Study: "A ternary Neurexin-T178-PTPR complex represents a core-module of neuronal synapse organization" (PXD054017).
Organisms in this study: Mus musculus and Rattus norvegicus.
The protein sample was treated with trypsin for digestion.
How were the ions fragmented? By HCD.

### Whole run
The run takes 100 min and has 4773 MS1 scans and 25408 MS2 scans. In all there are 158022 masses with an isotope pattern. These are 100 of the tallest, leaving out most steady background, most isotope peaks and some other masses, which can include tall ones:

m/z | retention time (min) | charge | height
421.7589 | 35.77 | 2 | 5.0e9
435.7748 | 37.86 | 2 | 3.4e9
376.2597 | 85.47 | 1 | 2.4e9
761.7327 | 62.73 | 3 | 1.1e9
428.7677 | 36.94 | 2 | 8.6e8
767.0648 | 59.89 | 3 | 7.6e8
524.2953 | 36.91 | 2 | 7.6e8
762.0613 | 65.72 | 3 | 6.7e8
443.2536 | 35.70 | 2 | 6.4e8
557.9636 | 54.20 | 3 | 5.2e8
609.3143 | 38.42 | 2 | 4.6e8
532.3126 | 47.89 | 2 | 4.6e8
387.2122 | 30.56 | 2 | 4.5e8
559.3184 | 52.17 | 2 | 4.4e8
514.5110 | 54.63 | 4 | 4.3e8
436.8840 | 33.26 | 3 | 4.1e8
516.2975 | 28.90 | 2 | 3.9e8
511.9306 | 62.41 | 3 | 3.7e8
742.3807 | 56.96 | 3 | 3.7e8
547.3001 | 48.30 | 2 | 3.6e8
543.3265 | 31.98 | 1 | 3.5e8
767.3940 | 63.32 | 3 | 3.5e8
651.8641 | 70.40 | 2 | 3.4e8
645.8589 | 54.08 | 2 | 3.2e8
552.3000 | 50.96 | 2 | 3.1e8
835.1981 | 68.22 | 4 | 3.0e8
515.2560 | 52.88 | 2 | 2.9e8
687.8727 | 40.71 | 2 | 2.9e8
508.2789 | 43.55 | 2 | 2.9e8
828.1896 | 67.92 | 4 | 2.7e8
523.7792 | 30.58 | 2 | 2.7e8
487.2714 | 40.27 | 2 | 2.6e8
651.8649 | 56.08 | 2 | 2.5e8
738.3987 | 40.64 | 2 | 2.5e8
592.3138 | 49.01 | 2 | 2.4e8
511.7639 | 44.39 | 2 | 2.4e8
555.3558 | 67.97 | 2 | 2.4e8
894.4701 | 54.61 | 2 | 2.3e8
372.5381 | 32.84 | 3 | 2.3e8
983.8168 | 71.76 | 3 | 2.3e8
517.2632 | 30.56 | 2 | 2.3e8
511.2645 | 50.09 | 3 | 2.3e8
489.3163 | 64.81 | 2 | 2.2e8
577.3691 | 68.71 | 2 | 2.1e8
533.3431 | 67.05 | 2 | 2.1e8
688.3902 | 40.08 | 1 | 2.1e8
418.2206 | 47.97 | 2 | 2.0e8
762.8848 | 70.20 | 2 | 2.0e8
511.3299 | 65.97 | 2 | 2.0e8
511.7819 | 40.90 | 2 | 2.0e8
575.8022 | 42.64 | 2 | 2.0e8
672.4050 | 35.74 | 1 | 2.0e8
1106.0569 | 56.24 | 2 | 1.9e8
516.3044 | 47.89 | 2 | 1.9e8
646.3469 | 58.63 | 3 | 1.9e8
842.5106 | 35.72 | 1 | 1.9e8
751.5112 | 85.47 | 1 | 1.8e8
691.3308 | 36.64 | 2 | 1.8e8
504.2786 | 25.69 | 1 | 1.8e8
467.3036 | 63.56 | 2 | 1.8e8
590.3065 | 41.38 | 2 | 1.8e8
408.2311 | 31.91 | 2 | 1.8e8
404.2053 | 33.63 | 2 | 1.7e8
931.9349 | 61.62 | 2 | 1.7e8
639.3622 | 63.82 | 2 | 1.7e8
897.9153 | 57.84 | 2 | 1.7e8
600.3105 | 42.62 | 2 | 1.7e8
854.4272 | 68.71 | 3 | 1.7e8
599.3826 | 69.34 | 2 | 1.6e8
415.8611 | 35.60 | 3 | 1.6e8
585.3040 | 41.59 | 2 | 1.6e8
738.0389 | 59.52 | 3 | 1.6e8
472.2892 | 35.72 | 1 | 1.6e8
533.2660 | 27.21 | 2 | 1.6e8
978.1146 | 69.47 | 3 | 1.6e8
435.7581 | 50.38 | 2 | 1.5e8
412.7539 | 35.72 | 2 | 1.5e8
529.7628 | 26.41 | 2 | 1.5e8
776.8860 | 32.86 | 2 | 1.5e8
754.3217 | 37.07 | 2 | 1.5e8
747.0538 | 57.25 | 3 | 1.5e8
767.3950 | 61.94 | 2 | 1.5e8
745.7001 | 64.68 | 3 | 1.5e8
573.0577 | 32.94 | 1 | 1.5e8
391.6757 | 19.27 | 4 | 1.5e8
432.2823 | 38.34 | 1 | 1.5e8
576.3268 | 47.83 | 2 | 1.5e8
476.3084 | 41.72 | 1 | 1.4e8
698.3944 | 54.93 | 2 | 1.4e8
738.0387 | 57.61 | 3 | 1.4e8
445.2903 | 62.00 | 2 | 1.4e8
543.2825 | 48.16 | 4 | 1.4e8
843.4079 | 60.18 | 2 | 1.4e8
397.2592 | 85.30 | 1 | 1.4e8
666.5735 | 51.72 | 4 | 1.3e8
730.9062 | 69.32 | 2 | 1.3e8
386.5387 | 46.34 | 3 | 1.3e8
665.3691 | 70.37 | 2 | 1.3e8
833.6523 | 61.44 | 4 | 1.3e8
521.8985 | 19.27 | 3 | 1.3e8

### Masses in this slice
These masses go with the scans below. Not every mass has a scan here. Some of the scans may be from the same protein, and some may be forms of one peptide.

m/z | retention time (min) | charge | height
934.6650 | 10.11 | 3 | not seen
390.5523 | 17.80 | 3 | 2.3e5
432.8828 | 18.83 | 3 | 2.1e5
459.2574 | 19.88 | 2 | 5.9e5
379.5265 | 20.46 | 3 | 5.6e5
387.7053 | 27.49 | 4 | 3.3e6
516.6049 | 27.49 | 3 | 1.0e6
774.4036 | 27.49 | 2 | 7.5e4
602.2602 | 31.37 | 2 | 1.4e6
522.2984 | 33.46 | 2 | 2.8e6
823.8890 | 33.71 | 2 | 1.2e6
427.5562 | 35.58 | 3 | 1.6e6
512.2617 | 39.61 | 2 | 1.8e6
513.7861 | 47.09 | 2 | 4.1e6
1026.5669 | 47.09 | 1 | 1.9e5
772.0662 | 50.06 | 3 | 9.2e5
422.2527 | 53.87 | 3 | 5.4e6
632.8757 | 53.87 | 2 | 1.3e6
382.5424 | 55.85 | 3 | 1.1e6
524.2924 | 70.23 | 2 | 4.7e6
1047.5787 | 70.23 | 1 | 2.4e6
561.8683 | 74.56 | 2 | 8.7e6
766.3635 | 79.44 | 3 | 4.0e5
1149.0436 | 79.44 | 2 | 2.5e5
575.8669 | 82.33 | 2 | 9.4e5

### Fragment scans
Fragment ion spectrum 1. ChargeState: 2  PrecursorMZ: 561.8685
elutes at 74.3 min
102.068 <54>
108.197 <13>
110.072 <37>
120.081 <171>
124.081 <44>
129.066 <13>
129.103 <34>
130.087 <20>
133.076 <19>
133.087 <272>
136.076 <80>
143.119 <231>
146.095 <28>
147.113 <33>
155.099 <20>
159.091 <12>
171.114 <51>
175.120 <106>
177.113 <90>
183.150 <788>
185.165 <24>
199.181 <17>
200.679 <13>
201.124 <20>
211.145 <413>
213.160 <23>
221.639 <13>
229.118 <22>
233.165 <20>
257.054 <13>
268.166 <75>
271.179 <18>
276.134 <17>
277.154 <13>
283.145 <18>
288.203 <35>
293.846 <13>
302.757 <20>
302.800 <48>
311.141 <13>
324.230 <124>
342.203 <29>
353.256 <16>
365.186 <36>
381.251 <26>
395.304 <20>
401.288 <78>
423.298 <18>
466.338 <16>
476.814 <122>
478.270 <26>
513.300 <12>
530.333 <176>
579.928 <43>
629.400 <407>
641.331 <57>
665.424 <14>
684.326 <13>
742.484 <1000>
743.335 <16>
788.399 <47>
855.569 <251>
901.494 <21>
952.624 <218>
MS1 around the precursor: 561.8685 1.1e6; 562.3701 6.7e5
Labelled peaks: 175.120 is y1 | 288.203 is y2 | 401.288 is y3 | 530.333 is y4 | 629.400 is y5 | 742.484 is y6 | 855.569 is y7 | 952.624 is y8 | 476.814 is y8²⁺ | 171.114 is b2 | 268.166 is b3 | 381.251 is b4 | 271.179 is y2-NH3 | 513.300 is y4-NH3 | 143.119 is a2 | 353.256 is a4 | 183.150 is int LP-CO | 185.165 is int LV-CO | 201.124 is int VE-CO | 211.145 is int LP | 213.160 is int LV | 229.118 is int VE | 324.230 is int LPI | 342.203 is int LVE | 423.298 is int PILV | 665.424 is int PILVEL
Possible identities:
- GLPILVELLR 99%
From: Plakophilin-4 (Pkp4, Q68FH0, Mus musculus) (or a close relative)
Looks chimeric with: NNDALDAALFYLSMK, charge 3, m/z 562.61; its peaks: 147.113 is y1 | 365.186 is y3 | 478.270 is y4 | 641.331 is y5 | 788.399 is y6 | 901.494 is y7

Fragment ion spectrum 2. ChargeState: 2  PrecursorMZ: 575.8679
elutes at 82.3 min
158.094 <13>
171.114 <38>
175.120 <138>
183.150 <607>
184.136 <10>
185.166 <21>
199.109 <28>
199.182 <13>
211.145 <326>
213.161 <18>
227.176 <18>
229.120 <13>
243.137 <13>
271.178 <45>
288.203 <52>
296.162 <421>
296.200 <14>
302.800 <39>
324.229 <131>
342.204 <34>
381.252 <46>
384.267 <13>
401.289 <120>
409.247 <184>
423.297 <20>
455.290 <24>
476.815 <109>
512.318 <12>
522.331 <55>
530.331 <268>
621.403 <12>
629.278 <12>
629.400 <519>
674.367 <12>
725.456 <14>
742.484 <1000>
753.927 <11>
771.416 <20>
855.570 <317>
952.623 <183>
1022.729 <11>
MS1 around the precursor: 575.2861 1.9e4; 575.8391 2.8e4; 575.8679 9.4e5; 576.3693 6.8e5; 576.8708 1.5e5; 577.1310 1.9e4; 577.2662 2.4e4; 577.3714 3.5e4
Compared with scan 1, this peptide measures about 28.00 Da heavier. Shared peaks include scan 1's y2, y3, y4, y5, y6, y7, y8 and y8²⁺. Moved by the same mass: that scan's b2 to 199.109, b3 to 296.162, b4 to 409.247.
Labelled peaks: 175.120 is y1 | 288.203 is y2 | 401.289 is y3 | 530.331 is y4 | 629.400 is y5 | 742.484 is y6 | 855.570 is y7 | 952.623 is y8 | 476.815 is y8²⁺ | 199.109 is b2 | 296.162 is b3 | 409.247 is b4 | 522.331 is b5 | 621.403 is b6 | 158.094 is y1-NH3 | 271.178 is y2-NH3 | 384.267 is y3-NH3 | 512.318 is y4-H2O | 725.456 is y6-NH3 | 171.114 is a2 | 381.252 is a4 | 183.150 is int LP-CO | 185.166 is int LV-CO | 199.182 is int IL-CO | 211.145 is int LP | 213.161 is int LV | 227.176 is int IL | 229.120 is int VE | 243.137 is int EL | 324.229 is int LPI | 342.204 is int LVE | 423.297 is int PILV | 455.290 is int ILVE
Possible identities:
- [Formyl]-GLPILVELLR 90%
From: Plakophilin-4 (Pkp4, Q68FH0, Mus musculus) (or a close relative)

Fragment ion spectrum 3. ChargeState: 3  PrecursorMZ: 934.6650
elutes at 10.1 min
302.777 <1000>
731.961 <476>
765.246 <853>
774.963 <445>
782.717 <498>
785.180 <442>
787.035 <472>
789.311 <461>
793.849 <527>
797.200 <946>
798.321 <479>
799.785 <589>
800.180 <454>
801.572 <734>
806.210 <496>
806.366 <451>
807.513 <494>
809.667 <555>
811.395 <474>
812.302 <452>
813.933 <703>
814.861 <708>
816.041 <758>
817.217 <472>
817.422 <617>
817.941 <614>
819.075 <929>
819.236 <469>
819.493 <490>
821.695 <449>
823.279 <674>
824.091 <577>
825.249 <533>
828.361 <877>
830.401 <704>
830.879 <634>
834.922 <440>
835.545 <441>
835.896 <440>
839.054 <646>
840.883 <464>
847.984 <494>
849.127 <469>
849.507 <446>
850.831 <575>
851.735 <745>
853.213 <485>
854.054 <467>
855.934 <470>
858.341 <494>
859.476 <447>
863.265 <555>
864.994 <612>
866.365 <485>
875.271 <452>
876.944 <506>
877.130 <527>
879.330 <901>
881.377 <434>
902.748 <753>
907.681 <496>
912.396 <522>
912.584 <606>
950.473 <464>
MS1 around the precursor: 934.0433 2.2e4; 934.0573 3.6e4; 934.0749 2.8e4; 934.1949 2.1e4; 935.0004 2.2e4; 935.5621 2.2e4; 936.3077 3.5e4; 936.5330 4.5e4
Labelled peaks: -
Possible identities: none found

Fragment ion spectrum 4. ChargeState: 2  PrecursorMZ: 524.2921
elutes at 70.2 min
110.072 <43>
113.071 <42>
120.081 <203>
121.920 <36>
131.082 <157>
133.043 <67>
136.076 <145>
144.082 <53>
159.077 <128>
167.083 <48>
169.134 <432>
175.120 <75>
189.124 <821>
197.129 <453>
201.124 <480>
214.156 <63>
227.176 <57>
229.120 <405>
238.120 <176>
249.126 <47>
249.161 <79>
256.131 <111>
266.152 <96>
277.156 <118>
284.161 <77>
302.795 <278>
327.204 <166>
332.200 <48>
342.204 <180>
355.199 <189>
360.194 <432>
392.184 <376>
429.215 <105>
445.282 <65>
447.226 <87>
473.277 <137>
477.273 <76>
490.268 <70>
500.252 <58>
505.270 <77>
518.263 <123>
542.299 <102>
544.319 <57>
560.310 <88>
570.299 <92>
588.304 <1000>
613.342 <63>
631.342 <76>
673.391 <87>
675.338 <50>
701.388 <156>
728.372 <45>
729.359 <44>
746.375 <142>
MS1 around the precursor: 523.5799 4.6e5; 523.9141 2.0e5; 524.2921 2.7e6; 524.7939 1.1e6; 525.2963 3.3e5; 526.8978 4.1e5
Labelled peaks: 189.124 is y2 | 159.077 is b2 | 256.131 is b3 | 355.199 is b4 | 518.263 is b5 | 631.342 is b6 | 746.375 is b7 | 238.120 is b3-H2O | 500.252 is b5-H2O | 613.342 is b6-H2O | 728.372 is b7-H2O | 131.082 is a2 | 327.204 is a4 | 490.268 is a5 | 266.152 is int SPV-H2O | 284.161 is int SPV | 342.204 is int LDI | 360.194 is int PVY | 392.184 is int YLD | 447.226 is int SPVY | 473.277 is int PVYL | 505.270 is int YLDI | 588.304 is int PVYLD | 701.388 is int PVYLDI | 136.076 is imm(Y)
Possible identities:
- ASPVYLDILG 99%
From: BDNF/NT-3 growth factors receptor (Ntrk2, Q63604, Rattus norvegicus)

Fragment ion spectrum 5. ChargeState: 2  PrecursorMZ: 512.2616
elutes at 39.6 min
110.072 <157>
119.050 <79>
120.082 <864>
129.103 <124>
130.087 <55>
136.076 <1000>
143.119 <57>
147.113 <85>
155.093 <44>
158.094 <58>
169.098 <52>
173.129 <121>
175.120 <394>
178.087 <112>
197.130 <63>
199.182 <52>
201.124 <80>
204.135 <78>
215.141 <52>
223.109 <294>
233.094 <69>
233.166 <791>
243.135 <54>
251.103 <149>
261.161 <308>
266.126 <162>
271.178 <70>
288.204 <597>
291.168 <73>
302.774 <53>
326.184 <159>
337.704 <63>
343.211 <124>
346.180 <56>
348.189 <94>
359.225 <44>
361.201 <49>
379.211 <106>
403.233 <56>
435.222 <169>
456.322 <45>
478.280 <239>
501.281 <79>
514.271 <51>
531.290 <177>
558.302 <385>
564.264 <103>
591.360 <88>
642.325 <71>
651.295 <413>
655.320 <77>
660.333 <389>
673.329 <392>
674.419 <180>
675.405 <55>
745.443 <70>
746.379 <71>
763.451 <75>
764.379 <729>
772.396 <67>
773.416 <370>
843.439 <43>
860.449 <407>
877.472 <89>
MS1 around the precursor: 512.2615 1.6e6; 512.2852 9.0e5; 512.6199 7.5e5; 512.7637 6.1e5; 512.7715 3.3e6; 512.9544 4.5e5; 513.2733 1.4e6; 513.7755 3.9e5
Labelled peaks: 175.120 is y1 | 288.204 is y2 | 403.233 is y3 | 531.290 is y4 | 660.333 is y5 | 773.416 is y6 | 860.449 is y7 | 251.103 is b2 | 158.094 is y1-NH3 | 271.178 is y2-NH3 | 642.325 is y5-H2O | 233.094 is b2-H2O | 346.180 is b3-H2O | 223.109 is a2 | 136.076 is imm(Y)
Possible identities:
- YSLEQDIR 99%
From: Epidermal growth factor receptor substrate 15-like 1 (Eps15l1, Q60902, Mus musculus)
Looks chimeric with: FLLSESGSGK, charge 2, m/z 512.77; its peaks: 147.113 is y1 | 204.135 is y2 | 261.161 is b2 | 291.168 is y3 | 348.189 is y4 | 435.222 is y5 | 564.264 is y6 | 651.295 is y7 | 764.379 is y8

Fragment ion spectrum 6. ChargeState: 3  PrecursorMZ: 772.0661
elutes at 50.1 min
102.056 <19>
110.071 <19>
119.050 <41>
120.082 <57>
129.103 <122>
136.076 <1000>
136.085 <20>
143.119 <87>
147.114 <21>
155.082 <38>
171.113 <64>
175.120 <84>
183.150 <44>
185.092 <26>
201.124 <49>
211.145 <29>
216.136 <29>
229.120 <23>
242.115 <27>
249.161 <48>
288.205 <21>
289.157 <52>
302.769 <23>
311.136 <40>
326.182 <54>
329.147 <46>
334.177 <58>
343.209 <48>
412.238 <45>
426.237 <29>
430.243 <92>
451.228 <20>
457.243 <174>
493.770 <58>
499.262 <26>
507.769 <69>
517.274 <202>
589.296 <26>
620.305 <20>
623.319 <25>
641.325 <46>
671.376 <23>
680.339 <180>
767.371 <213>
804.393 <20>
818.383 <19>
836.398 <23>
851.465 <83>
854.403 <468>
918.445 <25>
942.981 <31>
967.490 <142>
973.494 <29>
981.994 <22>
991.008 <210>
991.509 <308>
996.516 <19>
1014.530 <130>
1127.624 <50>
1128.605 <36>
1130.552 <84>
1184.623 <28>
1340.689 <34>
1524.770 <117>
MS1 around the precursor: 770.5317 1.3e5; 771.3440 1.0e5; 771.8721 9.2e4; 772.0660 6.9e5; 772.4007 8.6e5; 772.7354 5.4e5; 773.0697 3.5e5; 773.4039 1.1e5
Labelled peaks: 175.120 is y1 | 343.209 is y3 | 430.243 is y4 | 517.274 is y5 | 680.339 is y6 | 767.371 is y7 | 854.403 is y8 | 967.490 is y9 | 1130.552 is y10 | 1340.689 is y12 | 1524.770 is y14 | 991.008 is y19²⁺ | 171.113 is b2 | 334.177 is b3 | 942.981 is b18²⁺ | 326.182 is y3-NH3 | 499.262 is y5-H2O | 836.398 is y8-H2O | 981.994 is y19-H2O²⁺ | 143.119 is a2 | 155.082 is int PG | 183.150 is int PI-CO | 185.092 is int PS | 201.124 is int IS | 211.145 is int PI | 216.136 is int SK | 242.115 is int PGS | 329.147 is int PGSS | 457.243 is int PGSSK | 671.376 is int PSPIYI | 136.076 is imm(Y) | 991.509 is y19²⁺+i
Possible identities:
- GLYPGSSKPSPIYISSYSSPAR 99%
From: Plakophilin-4 (Pkp4, Q68FH0, Mus musculus)

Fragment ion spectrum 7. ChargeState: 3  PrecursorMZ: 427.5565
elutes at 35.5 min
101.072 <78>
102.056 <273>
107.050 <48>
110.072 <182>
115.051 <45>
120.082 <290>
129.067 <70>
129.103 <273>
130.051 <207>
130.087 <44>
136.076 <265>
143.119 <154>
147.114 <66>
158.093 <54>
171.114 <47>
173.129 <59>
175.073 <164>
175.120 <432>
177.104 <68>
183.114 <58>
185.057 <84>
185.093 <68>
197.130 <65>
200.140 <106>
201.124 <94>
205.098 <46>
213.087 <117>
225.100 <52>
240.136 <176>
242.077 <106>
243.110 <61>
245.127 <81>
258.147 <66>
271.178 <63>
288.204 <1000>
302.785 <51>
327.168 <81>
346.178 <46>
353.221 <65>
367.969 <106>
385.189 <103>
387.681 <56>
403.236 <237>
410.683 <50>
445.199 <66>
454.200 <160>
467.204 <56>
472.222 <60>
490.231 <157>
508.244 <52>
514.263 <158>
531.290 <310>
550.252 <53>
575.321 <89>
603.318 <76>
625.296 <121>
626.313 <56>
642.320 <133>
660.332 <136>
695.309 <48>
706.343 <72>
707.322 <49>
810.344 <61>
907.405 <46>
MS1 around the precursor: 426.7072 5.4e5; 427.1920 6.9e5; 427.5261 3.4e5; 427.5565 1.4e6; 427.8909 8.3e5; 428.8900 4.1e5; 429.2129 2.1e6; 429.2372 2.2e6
Compared with scan 5, the neutral mass is about 257.14 Da heavier. The peaks in common include scan 5's y1, y2, y3, y4 and y5. Moved by the same mass: that scan's b2 to 508.244 (b4 here).
Labelled peaks: 175.120 is y1 | 288.204 is y2 | 403.236 is y3 | 531.290 is y4 | 660.332 is y5 | 258.147 is b2 | 508.244 is b4 | 158.093 is y1-NH3 | 271.178 is y2-NH3 | 514.263 is y4-NH3 | 642.320 is y5-H2O | 240.136 is b2-H2O | 490.231 is b4-H2O | 603.318 is b5-H2O | 102.056 is a1 | 173.129 is int SL-CO | 183.114 is int SL-H2O | 201.124 is int SL | 101.072 is imm(Q) | 136.076 is imm(Y)
Possible identities:
- EKYSLEQDIR 99%
From: Epidermal growth factor receptor substrate 15-like 1 (Eps15l1, Q60902, Mus musculus)

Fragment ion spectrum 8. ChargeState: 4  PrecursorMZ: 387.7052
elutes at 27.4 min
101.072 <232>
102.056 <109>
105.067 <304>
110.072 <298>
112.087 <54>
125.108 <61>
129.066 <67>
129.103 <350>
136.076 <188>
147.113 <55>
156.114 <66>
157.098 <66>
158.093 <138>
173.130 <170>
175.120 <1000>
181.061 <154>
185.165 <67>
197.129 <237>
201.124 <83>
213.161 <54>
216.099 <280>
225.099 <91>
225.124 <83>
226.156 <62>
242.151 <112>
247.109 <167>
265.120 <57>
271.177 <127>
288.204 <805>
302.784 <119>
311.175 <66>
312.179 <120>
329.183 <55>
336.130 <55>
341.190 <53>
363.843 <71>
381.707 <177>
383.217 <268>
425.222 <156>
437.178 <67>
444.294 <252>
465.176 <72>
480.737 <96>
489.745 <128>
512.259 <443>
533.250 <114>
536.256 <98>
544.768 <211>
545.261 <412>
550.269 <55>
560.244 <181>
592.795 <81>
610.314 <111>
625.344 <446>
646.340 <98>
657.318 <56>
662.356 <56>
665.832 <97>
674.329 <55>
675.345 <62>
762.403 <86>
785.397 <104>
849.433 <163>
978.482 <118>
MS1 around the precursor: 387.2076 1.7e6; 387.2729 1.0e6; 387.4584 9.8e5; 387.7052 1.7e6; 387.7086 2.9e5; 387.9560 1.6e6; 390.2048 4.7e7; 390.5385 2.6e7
Labelled peaks: 175.120 is y1 | 312.179 is y2 | 383.217 is y3 | 512.259 is y4 | 625.344 is y5 | 762.403 is y6 | 381.707 is y6²⁺ | 849.433 is y7 | 425.222 is y7²⁺ | 978.482 is y8 | 489.745 is y8²⁺ | 610.314 is y10²⁺ | 201.124 is b2 | 329.183 is b3 | 158.093 is y1-NH3 | 480.737 is y8-H2O²⁺ | 544.768 is y9-H2O²⁺ | 545.261 is y9-NH3²⁺ | 665.832 is y11-NH3²⁺ | 311.175 is b3-H2O | 173.130 is a2 | 216.099 is int SQ | 225.099 is int SH | 242.151 is int QL | 101.072 is imm(Q) | 102.056 is imm(E) | 110.072 is imm(H) | 112.087 is imm(R-NH3)
Possible identities:
- LSQLQESHLEAHR 99%
From: Epidermal growth factor receptor substrate 15-like 1 (Eps15l1, Q60902, Mus musculus)

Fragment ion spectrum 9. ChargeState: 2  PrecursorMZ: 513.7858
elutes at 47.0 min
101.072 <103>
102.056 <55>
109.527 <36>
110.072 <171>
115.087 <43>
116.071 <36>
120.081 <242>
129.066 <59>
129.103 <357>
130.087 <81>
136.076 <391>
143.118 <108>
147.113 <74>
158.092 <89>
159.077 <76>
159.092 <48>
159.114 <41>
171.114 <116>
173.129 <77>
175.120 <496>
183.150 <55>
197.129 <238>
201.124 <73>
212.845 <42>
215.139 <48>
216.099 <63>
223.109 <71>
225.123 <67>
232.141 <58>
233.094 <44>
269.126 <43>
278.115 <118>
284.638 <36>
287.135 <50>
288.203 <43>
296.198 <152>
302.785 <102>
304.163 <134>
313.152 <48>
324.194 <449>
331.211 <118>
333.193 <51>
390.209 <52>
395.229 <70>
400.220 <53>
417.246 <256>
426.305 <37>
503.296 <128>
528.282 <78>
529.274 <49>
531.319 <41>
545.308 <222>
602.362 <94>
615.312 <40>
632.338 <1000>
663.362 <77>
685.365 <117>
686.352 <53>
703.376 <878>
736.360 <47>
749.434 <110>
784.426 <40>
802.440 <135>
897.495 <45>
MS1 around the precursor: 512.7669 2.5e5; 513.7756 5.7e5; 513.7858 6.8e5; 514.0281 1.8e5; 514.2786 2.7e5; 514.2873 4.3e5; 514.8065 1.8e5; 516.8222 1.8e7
Labelled peaks: 175.120 is y1 | 304.163 is y2 | 417.246 is y3 | 545.308 is y4 | 632.338 is y5 | 703.376 is y6 | 802.440 is y7 | 225.123 is b2 | 324.194 is b3 | 395.229 is b4 | 158.092 is y1-NH3 | 287.135 is y2-NH3 | 400.220 is y3-NH3 | 528.282 is y4-NH3 | 615.312 is y5-NH3 | 685.365 is y6-H2O | 686.352 is y6-NH3 | 784.426 is y7-H2O | 197.129 is a2 | 296.198 is a3 | 143.118 is int VA-CO | 159.077 is int AS | 171.114 is int VA | 216.099 is int SQ | 101.072 is imm(Q) | 102.056 is imm(E)
Possible identities:
- [Gln->pyro-Glu]-QIVASQLER 99%
From: Plakophilin-4 (Pkp4, Q68FH0, Mus musculus) (or a close relative)

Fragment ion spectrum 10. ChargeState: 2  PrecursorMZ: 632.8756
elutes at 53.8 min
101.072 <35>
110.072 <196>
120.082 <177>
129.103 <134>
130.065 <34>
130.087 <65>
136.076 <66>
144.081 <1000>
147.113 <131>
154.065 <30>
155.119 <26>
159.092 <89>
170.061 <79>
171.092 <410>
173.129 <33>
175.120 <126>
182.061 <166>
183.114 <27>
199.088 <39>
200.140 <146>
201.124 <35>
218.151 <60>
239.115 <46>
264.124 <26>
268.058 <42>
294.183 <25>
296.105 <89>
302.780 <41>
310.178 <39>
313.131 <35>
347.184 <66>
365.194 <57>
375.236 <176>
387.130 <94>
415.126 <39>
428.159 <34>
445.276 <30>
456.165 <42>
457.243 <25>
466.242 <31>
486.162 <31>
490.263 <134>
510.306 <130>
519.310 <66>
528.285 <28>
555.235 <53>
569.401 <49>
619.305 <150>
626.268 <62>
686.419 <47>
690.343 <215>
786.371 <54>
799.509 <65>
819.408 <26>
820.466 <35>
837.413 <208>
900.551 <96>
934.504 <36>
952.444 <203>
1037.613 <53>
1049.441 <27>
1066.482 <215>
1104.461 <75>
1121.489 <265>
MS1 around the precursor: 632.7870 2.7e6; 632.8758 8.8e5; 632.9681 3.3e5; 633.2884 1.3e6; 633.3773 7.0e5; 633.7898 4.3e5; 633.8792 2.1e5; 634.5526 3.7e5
Labelled peaks: 147.113 is y1 | 218.151 is y2 | 445.276 is y4 | 686.419 is y6 | 799.509 is y7 | 900.551 is y8 | 1037.613 is y9 | 519.310 is y9²⁺ | 365.194 is b3 | 466.242 is b4 | 820.466 is b7 | 934.504 is b8 | 129.103 is y1-H2O | 130.087 is y1-NH3 | 201.124 is y2-NH3 | 510.306 is y9-H2O²⁺ | 347.184 is b3-H2O | 200.140 is a2 | 101.072 is imm(Q) | 110.072 is imm(H)
Possible identities:
- NIHTLLQNLAK 99%
From: BDNF/NT-3 growth factors receptor (Ntrk2, Q63604, Rattus norvegicus)

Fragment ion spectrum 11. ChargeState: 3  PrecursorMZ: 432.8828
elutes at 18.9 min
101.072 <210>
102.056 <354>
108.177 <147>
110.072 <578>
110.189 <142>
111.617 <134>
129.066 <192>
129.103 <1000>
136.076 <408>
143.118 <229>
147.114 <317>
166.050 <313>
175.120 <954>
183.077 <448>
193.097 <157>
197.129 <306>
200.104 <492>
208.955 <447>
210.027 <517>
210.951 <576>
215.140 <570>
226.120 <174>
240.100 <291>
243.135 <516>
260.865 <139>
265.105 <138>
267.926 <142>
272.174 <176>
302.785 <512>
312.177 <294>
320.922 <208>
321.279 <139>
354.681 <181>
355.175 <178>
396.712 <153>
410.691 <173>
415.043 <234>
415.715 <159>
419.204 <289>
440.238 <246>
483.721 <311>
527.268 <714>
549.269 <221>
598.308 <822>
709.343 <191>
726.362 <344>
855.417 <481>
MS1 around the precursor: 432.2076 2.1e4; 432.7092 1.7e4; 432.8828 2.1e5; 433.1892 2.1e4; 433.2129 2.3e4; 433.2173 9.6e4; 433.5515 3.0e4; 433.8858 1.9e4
Labelled peaks: 175.120 is y1 | 312.177 is y2 | 440.238 is y3 | 527.268 is y4 | 598.308 is y5 | 726.362 is y6 | 855.417 is y7 | 549.269 is y9²⁺ | 200.104 is b2 | 709.343 is y6-NH3 | 354.681 is y6-H2O²⁺ | 355.175 is y6-NH3²⁺ | 419.204 is y7-H2O²⁺ | 483.721 is y8-H2O²⁺ | 183.077 is b2-NH3 | 215.140 is int LE-CO | 243.135 is int LE | 101.072 is imm(Q) | 102.056 is imm(E) | 110.072 is imm(H)
Possible identities:
- AQLEEQASQHR 99%
From: CAP-GLY domain containing linker protein 2 (Clip2, G3V949, Rattus norvegicus)

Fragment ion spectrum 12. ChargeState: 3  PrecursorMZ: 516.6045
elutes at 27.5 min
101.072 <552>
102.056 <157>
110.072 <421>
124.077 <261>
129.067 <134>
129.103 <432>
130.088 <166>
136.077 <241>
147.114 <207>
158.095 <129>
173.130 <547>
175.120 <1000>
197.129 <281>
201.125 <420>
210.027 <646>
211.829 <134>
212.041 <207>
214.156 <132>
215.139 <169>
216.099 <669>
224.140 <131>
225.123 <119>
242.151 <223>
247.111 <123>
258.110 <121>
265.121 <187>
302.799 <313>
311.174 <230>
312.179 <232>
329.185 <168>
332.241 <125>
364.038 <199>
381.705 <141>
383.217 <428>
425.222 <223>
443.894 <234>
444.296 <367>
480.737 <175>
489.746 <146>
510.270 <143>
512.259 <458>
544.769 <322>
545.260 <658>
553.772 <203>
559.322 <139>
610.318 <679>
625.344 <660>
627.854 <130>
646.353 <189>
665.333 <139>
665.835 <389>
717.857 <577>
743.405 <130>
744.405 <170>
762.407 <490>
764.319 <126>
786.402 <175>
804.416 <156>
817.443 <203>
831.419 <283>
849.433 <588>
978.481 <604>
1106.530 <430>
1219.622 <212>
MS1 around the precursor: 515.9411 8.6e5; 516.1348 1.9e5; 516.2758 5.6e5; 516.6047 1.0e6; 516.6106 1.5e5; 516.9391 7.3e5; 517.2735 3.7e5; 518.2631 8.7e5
Same neutral mass as scan 8, in a different charge state and at about the same time. The peaks in common include scan 8's y5, y6, y6²⁺, y7, y7²⁺, y8, y8²⁺ and y10²⁺.
Labelled peaks: 175.120 is y1 | 312.179 is y2 | 383.217 is y3 | 512.259 is y4 | 625.344 is y5 | 762.407 is y6 | 381.705 is y6²⁺ | 849.433 is y7 | 425.222 is y7²⁺ | 978.481 is y8 | 489.746 is y8²⁺ | 1106.530 is y9 | 553.772 is y9²⁺ | 1219.622 is y10 | 610.318 is y10²⁺ | 717.857 is y12²⁺ | 201.125 is b2 | 329.185 is b3 | 786.402 is b7 | 158.095 is y1-NH3 | 831.419 is y7-H2O | 480.737 is y8-H2O²⁺ | 544.769 is y9-H2O²⁺ | 545.260 is y9-NH3²⁺ | 665.333 is y11-H2O²⁺ | 665.835 is y11-NH3²⁺ | 311.174 is b3-H2O | 510.270 is b9-NH3²⁺ | 173.130 is a2 | 214.156 is int QL-CO | 216.099 is int SQ | 242.151 is int QL | 258.110 is int QE | 101.072 is imm(Q) | 102.056 is imm(E) | 110.072 is imm(H)
Possible identities:
- LSQLQESHLEAHR 99%
From: Epidermal growth factor receptor substrate 15-like 1 (Eps15l1, Q60902, Mus musculus)

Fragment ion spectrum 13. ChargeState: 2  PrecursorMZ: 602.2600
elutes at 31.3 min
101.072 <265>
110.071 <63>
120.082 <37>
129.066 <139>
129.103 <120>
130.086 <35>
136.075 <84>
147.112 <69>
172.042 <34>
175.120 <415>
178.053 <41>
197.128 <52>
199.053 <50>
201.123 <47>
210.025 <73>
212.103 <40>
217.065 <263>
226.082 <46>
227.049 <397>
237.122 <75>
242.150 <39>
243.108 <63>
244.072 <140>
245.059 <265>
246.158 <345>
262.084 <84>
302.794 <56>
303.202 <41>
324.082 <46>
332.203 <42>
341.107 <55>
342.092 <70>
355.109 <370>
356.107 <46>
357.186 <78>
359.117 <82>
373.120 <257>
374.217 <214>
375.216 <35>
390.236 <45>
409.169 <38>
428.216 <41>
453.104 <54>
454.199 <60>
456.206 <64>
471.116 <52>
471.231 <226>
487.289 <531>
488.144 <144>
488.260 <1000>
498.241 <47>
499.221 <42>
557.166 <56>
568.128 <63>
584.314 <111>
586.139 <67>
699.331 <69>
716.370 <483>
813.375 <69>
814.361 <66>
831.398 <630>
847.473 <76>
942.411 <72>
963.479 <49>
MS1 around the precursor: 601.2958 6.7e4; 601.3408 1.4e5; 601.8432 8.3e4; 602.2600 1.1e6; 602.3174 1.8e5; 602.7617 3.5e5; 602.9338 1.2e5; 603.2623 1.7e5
Labelled peaks: 175.120 is y1 | 246.158 is y2 | 374.217 is y3 | 488.260 is y4 | 716.370 is y6 | 831.398 is y7 | 245.059 is b2 | 373.120 is b3 | 488.144 is b4 | 357.186 is y3-NH3 | 471.231 is y4-NH3 | 584.314 is y5-NH3 | 227.049 is b2-H2O | 355.109 is b3-H2O | 471.116 is b4-NH3 | 217.065 is a2 | 243.108 is int NQ | 101.072 is imm(Q)
Possible identities:
- C[Pyro-carbamidomethyl]TQDDINQAR 75%
- other 25%
From: Epidermal growth factor receptor substrate 15-like 1 (Eps15l1, Q60902, Mus musculus), if the peptide is right

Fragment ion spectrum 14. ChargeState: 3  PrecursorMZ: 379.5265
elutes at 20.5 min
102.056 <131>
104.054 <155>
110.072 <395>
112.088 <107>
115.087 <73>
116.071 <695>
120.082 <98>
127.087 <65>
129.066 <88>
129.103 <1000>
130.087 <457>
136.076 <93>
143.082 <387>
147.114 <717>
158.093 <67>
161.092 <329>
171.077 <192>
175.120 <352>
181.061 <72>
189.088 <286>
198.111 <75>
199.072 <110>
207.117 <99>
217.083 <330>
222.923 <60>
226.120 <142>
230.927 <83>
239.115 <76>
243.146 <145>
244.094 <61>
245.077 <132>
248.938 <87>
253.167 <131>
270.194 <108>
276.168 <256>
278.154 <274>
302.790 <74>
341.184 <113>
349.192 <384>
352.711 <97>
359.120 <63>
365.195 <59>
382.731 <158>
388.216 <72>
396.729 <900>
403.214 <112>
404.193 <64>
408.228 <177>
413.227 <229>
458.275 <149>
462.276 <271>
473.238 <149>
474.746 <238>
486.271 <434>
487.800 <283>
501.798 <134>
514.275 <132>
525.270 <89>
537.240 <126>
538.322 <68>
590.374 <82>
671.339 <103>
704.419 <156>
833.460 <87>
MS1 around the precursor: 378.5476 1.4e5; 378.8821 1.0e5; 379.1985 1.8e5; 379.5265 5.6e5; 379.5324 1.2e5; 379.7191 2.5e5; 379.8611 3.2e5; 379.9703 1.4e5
Labelled peaks: 147.114 is y1 | 278.154 is y2 | 349.192 is y3 | 462.276 is y4 | 590.374 is y5 | 704.419 is y6 | 352.711 is y6²⁺ | 833.460 is y7 | 474.746 is y8²⁺ | 525.270 is y9²⁺ | 189.088 is b2 | 129.103 is y1-H2O | 130.087 is y1-NH3 | 408.228 is y7-H2O²⁺ | 171.077 is b2-H2O | 161.092 is a2 | 359.120 is int DEN | 102.056 is imm(E) | 104.054 is imm(M)
Possible identities:
- STDENKIAMK 99%
From: Plakophilin-4 (Pkp4, Q68FH0, Mus musculus)

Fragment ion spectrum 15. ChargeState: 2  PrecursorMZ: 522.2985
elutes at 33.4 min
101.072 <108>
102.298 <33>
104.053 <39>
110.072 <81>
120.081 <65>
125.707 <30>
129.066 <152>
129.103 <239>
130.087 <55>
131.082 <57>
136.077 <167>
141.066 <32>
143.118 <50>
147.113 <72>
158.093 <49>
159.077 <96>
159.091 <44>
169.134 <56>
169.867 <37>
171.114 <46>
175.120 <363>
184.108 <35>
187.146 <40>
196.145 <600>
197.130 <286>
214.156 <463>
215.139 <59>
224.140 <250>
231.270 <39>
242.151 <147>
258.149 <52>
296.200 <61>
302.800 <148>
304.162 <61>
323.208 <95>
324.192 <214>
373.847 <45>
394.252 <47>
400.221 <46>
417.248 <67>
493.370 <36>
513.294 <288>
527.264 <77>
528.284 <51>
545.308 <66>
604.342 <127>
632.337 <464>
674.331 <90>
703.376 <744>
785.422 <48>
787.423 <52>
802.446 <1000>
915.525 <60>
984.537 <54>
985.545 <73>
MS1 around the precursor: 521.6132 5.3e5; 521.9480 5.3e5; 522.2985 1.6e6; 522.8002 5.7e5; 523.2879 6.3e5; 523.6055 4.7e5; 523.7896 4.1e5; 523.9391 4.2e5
Against scan 9, this peptide measures about 17.03 Da heavier. Recurring here: scan 9's y1, y2, y3, y4, y5, y6 and y7. Shifted by that mass: scan 9's b2 to 242.151.
Labelled peaks: 175.120 is y1 | 304.162 is y2 | 417.248 is y3 | 545.308 is y4 | 632.337 is y5 | 703.376 is y6 | 802.446 is y7 | 915.525 is y8 | 242.151 is b2 | 158.093 is y1-NH3 | 400.221 is y3-NH3 | 528.284 is y4-NH3 | 785.422 is y7-NH3 | 224.140 is b2-H2O | 323.208 is b3-H2O | 324.192 is b3-NH3 | 101.072 is a1 | 214.156 is a2 | 513.294 is prec-H2O²⁺ | 131.082 is int AS-CO | 141.066 is int AS-H2O | 143.118 is int VA-CO | 159.077 is int AS | 171.114 is int VA
Possible identities:
- QIVASQLER 99%
From: Plakophilin-4 (Pkp4, Q68FH0, Mus musculus) (or a close relative)

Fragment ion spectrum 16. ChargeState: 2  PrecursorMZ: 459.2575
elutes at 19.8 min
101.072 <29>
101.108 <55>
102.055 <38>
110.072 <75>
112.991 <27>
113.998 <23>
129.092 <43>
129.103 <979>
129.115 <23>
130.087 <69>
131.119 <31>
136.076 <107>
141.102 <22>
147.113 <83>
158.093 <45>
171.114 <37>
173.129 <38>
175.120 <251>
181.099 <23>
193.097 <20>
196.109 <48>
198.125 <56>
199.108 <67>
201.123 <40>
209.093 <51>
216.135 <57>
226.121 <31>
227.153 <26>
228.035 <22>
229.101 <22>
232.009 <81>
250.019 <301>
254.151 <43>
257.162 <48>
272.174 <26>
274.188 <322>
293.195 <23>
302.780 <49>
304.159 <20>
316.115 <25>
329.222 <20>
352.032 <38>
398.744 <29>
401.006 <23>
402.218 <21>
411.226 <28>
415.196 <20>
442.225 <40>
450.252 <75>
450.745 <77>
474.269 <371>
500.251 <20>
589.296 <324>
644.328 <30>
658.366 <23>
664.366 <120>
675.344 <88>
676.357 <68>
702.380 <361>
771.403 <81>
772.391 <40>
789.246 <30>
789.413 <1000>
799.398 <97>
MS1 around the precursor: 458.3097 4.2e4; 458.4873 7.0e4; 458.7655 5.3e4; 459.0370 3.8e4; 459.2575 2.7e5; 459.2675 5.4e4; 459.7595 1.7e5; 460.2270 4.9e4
Labelled peaks: 175.120 is y1 | 274.188 is y2 | 474.269 is y4 | 589.296 is y5 | 702.380 is y6 | 789.413 is y7 | 216.135 is b2 | 329.222 is b3 | 644.328 is b6 | 158.093 is y1-NH3 | 257.162 is y2-NH3 | 771.403 is y7-H2O | 772.391 is y7-NH3 | 198.125 is b2-H2O | 199.108 is b2-NH3 | 101.108 is a1 | 450.252 is prec-H2O²⁺ | 450.745 is prec-NH3²⁺ | 173.129 is int SI-CO | 201.123 is int SI | 316.115 is int DAE | 102.055 is imm(E) | 129.115 is imm(R)
Possible identities:
- KSIDAEVR 99%
From: Plakophilin-4 (Pkp4, Q68FH0, Mus musculus)

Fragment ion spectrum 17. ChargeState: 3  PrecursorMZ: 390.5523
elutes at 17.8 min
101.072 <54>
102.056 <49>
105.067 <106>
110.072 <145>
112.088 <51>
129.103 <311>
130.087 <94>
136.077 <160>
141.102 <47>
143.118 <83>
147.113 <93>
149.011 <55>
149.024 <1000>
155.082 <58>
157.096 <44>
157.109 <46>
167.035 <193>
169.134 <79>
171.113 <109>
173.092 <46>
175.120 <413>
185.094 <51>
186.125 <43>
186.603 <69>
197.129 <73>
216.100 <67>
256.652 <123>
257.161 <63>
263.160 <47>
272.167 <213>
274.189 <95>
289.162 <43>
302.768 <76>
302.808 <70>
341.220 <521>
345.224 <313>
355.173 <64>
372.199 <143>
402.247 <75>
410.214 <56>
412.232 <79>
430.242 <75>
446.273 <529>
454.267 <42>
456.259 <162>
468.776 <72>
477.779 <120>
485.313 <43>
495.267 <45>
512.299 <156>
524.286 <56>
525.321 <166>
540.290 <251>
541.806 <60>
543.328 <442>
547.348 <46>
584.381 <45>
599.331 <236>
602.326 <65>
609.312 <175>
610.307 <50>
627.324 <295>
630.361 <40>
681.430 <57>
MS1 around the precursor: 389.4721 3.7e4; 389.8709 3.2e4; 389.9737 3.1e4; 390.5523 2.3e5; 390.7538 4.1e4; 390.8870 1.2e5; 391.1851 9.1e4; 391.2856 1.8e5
Labelled peaks: 175.120 is y1 | 274.189 is y2 | 345.224 is y3 | 446.273 is y4 | 543.328 is y5 | 272.167 is y5²⁺ | 630.361 is y6 | 477.779 is y9²⁺ | 541.806 is y10²⁺ | 216.100 is b2 | 372.199 is b3 | 186.603 is b3²⁺ | 540.290 is b5 | 627.324 is b6 | 157.109 is y1-H2O | 257.161 is y2-NH3 | 525.321 is y5-H2O | 263.160 is y5-H2O²⁺ | 468.776 is y9-H2O²⁺ | 355.173 is b3-NH3 | 609.312 is b6-H2O | 512.299 is a5 | 599.331 is a6 | 143.118 is int AV-CO | 155.082 is int TA-H2O | 157.096 is int SP-CO | 171.113 is int AV | 173.092 is int TA | 185.094 is int SP | 412.232 is int RPAS | 101.072 is imm(Q) | 112.088 is imm(R-NH3)
Possible identities:
- SQRPASPTAVR 99%
From: Plakophilin-4 (Pkp4, Q68FH0, Mus musculus)

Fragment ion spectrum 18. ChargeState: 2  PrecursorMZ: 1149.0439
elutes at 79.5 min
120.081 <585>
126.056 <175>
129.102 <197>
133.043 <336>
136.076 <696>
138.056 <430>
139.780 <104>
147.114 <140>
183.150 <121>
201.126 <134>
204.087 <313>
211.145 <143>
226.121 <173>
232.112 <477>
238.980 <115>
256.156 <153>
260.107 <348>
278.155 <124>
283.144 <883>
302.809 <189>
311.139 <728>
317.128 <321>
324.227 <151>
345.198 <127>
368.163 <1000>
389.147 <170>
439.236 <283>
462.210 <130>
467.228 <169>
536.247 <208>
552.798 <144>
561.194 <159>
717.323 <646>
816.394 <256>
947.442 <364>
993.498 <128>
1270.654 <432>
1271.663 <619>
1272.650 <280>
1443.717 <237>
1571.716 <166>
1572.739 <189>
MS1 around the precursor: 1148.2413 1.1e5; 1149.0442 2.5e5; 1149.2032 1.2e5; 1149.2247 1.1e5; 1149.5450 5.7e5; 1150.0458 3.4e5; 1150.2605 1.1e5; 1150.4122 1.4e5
Labelled peaks: 147.114 is y1 | 278.155 is y2 | 717.323 is y5 | 816.394 is y6 | 947.442 is y7 | 1270.654 is y10 | 311.139 is b2 | 368.163 is b3 | 467.228 is b4 | 129.102 is y1-H2O | 283.144 is a2 | 439.236 is a4 | 183.150 is int PL-CO | 211.145 is int PL | 232.112 is int VC[Carbamidomethyl]-CO | 260.107 is int VC[Carbamidomethyl] | 317.128 is int GVC[Carbamidomethyl] | 324.227 is int PLI | 389.147 is int C[Carbamidomethyl]VE | 120.081 is imm(F) | 133.043 is imm(C(cam)) | 136.076 is imm(Y) | 1271.663 is y10+i
Possible identities:
- FYGVC[Carbamidomethyl]VEGDPLIMVFEYMK 99%
From: BDNF/NT-3 growth factors receptor (Ntrk2, Q63604, Rattus norvegicus)

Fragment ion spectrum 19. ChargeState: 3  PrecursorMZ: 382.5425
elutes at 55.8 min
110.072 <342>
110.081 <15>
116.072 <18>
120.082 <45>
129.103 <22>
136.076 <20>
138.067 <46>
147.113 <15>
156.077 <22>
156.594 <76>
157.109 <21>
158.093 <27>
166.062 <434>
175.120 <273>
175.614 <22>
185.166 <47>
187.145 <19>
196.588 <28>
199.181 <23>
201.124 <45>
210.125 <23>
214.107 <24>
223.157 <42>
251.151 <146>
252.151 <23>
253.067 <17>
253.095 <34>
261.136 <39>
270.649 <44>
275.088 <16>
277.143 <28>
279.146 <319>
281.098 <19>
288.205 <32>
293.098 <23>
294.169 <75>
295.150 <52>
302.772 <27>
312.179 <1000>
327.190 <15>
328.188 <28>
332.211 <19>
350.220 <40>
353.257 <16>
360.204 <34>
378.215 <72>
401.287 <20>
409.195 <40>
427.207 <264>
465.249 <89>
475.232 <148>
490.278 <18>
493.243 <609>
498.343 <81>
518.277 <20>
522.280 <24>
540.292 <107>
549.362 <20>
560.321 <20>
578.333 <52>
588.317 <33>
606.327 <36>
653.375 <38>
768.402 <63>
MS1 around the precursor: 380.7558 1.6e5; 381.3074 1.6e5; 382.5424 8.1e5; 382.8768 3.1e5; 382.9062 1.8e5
Labelled peaks: 175.120 is y1 | 312.179 is y2 | 156.594 is y2²⁺ | 427.207 is y3 | 214.107 is y3²⁺ | 540.292 is y4 | 270.649 is y4²⁺ | 653.375 is y5 | 327.190 is y5²⁺ | 768.402 is y6 | 166.062 is b1 | 279.146 is b2 | 378.215 is b3 | 493.243 is b4 | 606.327 is b5 | 157.109 is y1-H2O | 158.093 is y1-NH3 | 294.169 is y2-H2O | 295.150 is y2-NH3 | 409.195 is y3-H2O | 522.280 is y4-H2O | 261.136 is b2-H2O | 475.232 is b4-H2O | 588.317 is b5-H2O | 138.067 is a1 | 251.151 is a2 | 350.220 is a3 | 465.249 is a4 | 578.333 is a5 | 253.095 is int DH | 328.188 is int LVD | 110.072 is imm(H)
Possible identities:
- [Formyl]-HLVDLLDHR 90%
From: Plakophilin-4 (Pkp4, Q68FH0, Mus musculus)

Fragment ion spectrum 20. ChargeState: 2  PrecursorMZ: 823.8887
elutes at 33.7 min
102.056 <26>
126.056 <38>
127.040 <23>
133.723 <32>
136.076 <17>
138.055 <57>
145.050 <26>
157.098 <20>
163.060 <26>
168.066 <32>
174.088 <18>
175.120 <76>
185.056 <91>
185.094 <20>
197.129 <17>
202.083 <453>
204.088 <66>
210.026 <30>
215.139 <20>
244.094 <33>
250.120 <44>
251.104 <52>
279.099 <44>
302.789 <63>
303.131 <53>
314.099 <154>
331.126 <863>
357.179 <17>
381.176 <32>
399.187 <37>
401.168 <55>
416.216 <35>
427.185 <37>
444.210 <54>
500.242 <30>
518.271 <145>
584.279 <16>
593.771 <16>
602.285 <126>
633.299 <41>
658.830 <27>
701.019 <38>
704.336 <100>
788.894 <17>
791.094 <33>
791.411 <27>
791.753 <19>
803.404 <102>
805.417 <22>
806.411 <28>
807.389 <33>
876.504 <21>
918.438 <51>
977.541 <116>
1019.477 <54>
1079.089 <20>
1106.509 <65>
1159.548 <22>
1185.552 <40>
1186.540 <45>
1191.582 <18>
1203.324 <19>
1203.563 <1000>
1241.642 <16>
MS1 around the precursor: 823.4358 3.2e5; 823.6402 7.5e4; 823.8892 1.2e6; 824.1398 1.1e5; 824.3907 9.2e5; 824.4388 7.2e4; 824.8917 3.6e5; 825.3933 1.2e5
Labelled peaks: 175.120 is y1 | 518.271 is y4 | 633.299 is y5 | 704.336 is y6 | 803.404 is y7 | 918.438 is y8 | 1019.477 is y9 | 1106.509 is y10 | 1203.563 is y11 | 602.285 is y11²⁺ | 658.830 is y12²⁺ | 202.083 is b2 | 331.126 is b3 | 444.210 is b4 | 1185.552 is y11-H2O | 1186.540 is y11-NH3 | 593.771 is y11-NH3²⁺ | 185.056 is b2-NH3 | 314.099 is b3-NH3 | 427.185 is b4-NH3 | 174.088 is a2 | 303.131 is a3 | 416.216 is a4 | 157.098 is int PS-CO | 185.094 is int PS | 244.094 is int NE | 357.179 is int NEI | 401.168 is int PSTD | 102.056 is imm(E)
Possible identities:
- SNEIPSTDVADQTNR 99%
From: BDNF/NT-3 growth factors receptor (Ntrk2, Q63604, Rattus norvegicus)

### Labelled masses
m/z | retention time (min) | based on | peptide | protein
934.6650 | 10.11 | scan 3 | unknown | -
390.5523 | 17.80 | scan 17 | SQRPASPTAVR | Pkp4
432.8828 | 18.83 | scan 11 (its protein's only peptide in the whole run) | AQLEEQASQHR | Clip2 (rests on one peptide)
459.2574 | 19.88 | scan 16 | KSIDAEVR | Pkp4
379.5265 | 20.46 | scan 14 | STDENKIAMK | Pkp4
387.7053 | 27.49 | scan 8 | LSQLQESHLEAHR | Eps15l1
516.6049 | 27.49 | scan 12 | LSQLQESHLEAHR | Eps15l1
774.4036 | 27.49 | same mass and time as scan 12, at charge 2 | LSQLQESHLEAHR | Eps15l1
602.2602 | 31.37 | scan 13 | C[Pyro-carbamidomethyl]TQDDINQAR (uncertain) | Eps15l1, if the peptide is right
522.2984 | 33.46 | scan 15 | QIVASQLER | Pkp4 (or a close relative)
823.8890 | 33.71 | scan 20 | SNEIPSTDVADQTNR | Ntrk2
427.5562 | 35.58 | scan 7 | EKYSLEQDIR | Eps15l1
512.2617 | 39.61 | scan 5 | YSLEQDIR | Eps15l1
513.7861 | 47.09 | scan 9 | [Gln->pyro-Glu]-QIVASQLER | Pkp4 (or a close relative)
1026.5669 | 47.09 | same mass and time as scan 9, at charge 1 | [Gln->pyro-Glu]-QIVASQLER | Pkp4 (or a close relative)
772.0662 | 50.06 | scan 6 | GLYPGSSKPSPIYISSYSSPAR | Pkp4
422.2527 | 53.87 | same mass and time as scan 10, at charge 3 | NIHTLLQNLAK | Ntrk2
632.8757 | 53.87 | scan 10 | NIHTLLQNLAK | Ntrk2
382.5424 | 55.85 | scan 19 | [Formyl]-HLVDLLDHR | Pkp4
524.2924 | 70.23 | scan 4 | ASPVYLDILG | Ntrk2
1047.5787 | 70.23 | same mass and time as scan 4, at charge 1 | ASPVYLDILG | Ntrk2
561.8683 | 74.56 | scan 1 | GLPILVELLR | Pkp4 (or a close relative)
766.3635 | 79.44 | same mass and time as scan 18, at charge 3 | FYGVC[Carbamidomethyl]VEGDPLIMVFEYMK | Ntrk2
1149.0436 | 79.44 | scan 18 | FYGVC[Carbamidomethyl]VEGDPLIMVFEYMK | Ntrk2
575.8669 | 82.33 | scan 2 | [Formyl]-GLPILVELLR | Pkp4 (or a close relative)

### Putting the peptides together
- Scans 1, 2, 6, 9, 14, 15, 16, 17 and 19: 7 peptides of Plakophilin-4 (Pkp4, Q68FH0, Mus musculus). These scans cover residues 60-68, 275-285, 573-581, 601-610, 624-631, 872-881 and 1081-1102 of its 1190 residues. 2 of the peptides could also come from a close relative.
- Scans 4, 10, 18 and 20: 4 peptides of BDNF/NT-3 growth factors receptor (Ntrk2, Q63604, Rattus norvegicus). These scans cover residues 413-427, 602-620 and 801-821 of its 821 residues.
- Scans 5, 7, 8 and 12: 3 peptides of Epidermal growth factor receptor substrate 15-like 1 (Eps15l1, Q60902, Mus musculus). These scans cover residues 397-406 and 545-557 of its 907 residues. Scan 13 may belong here too.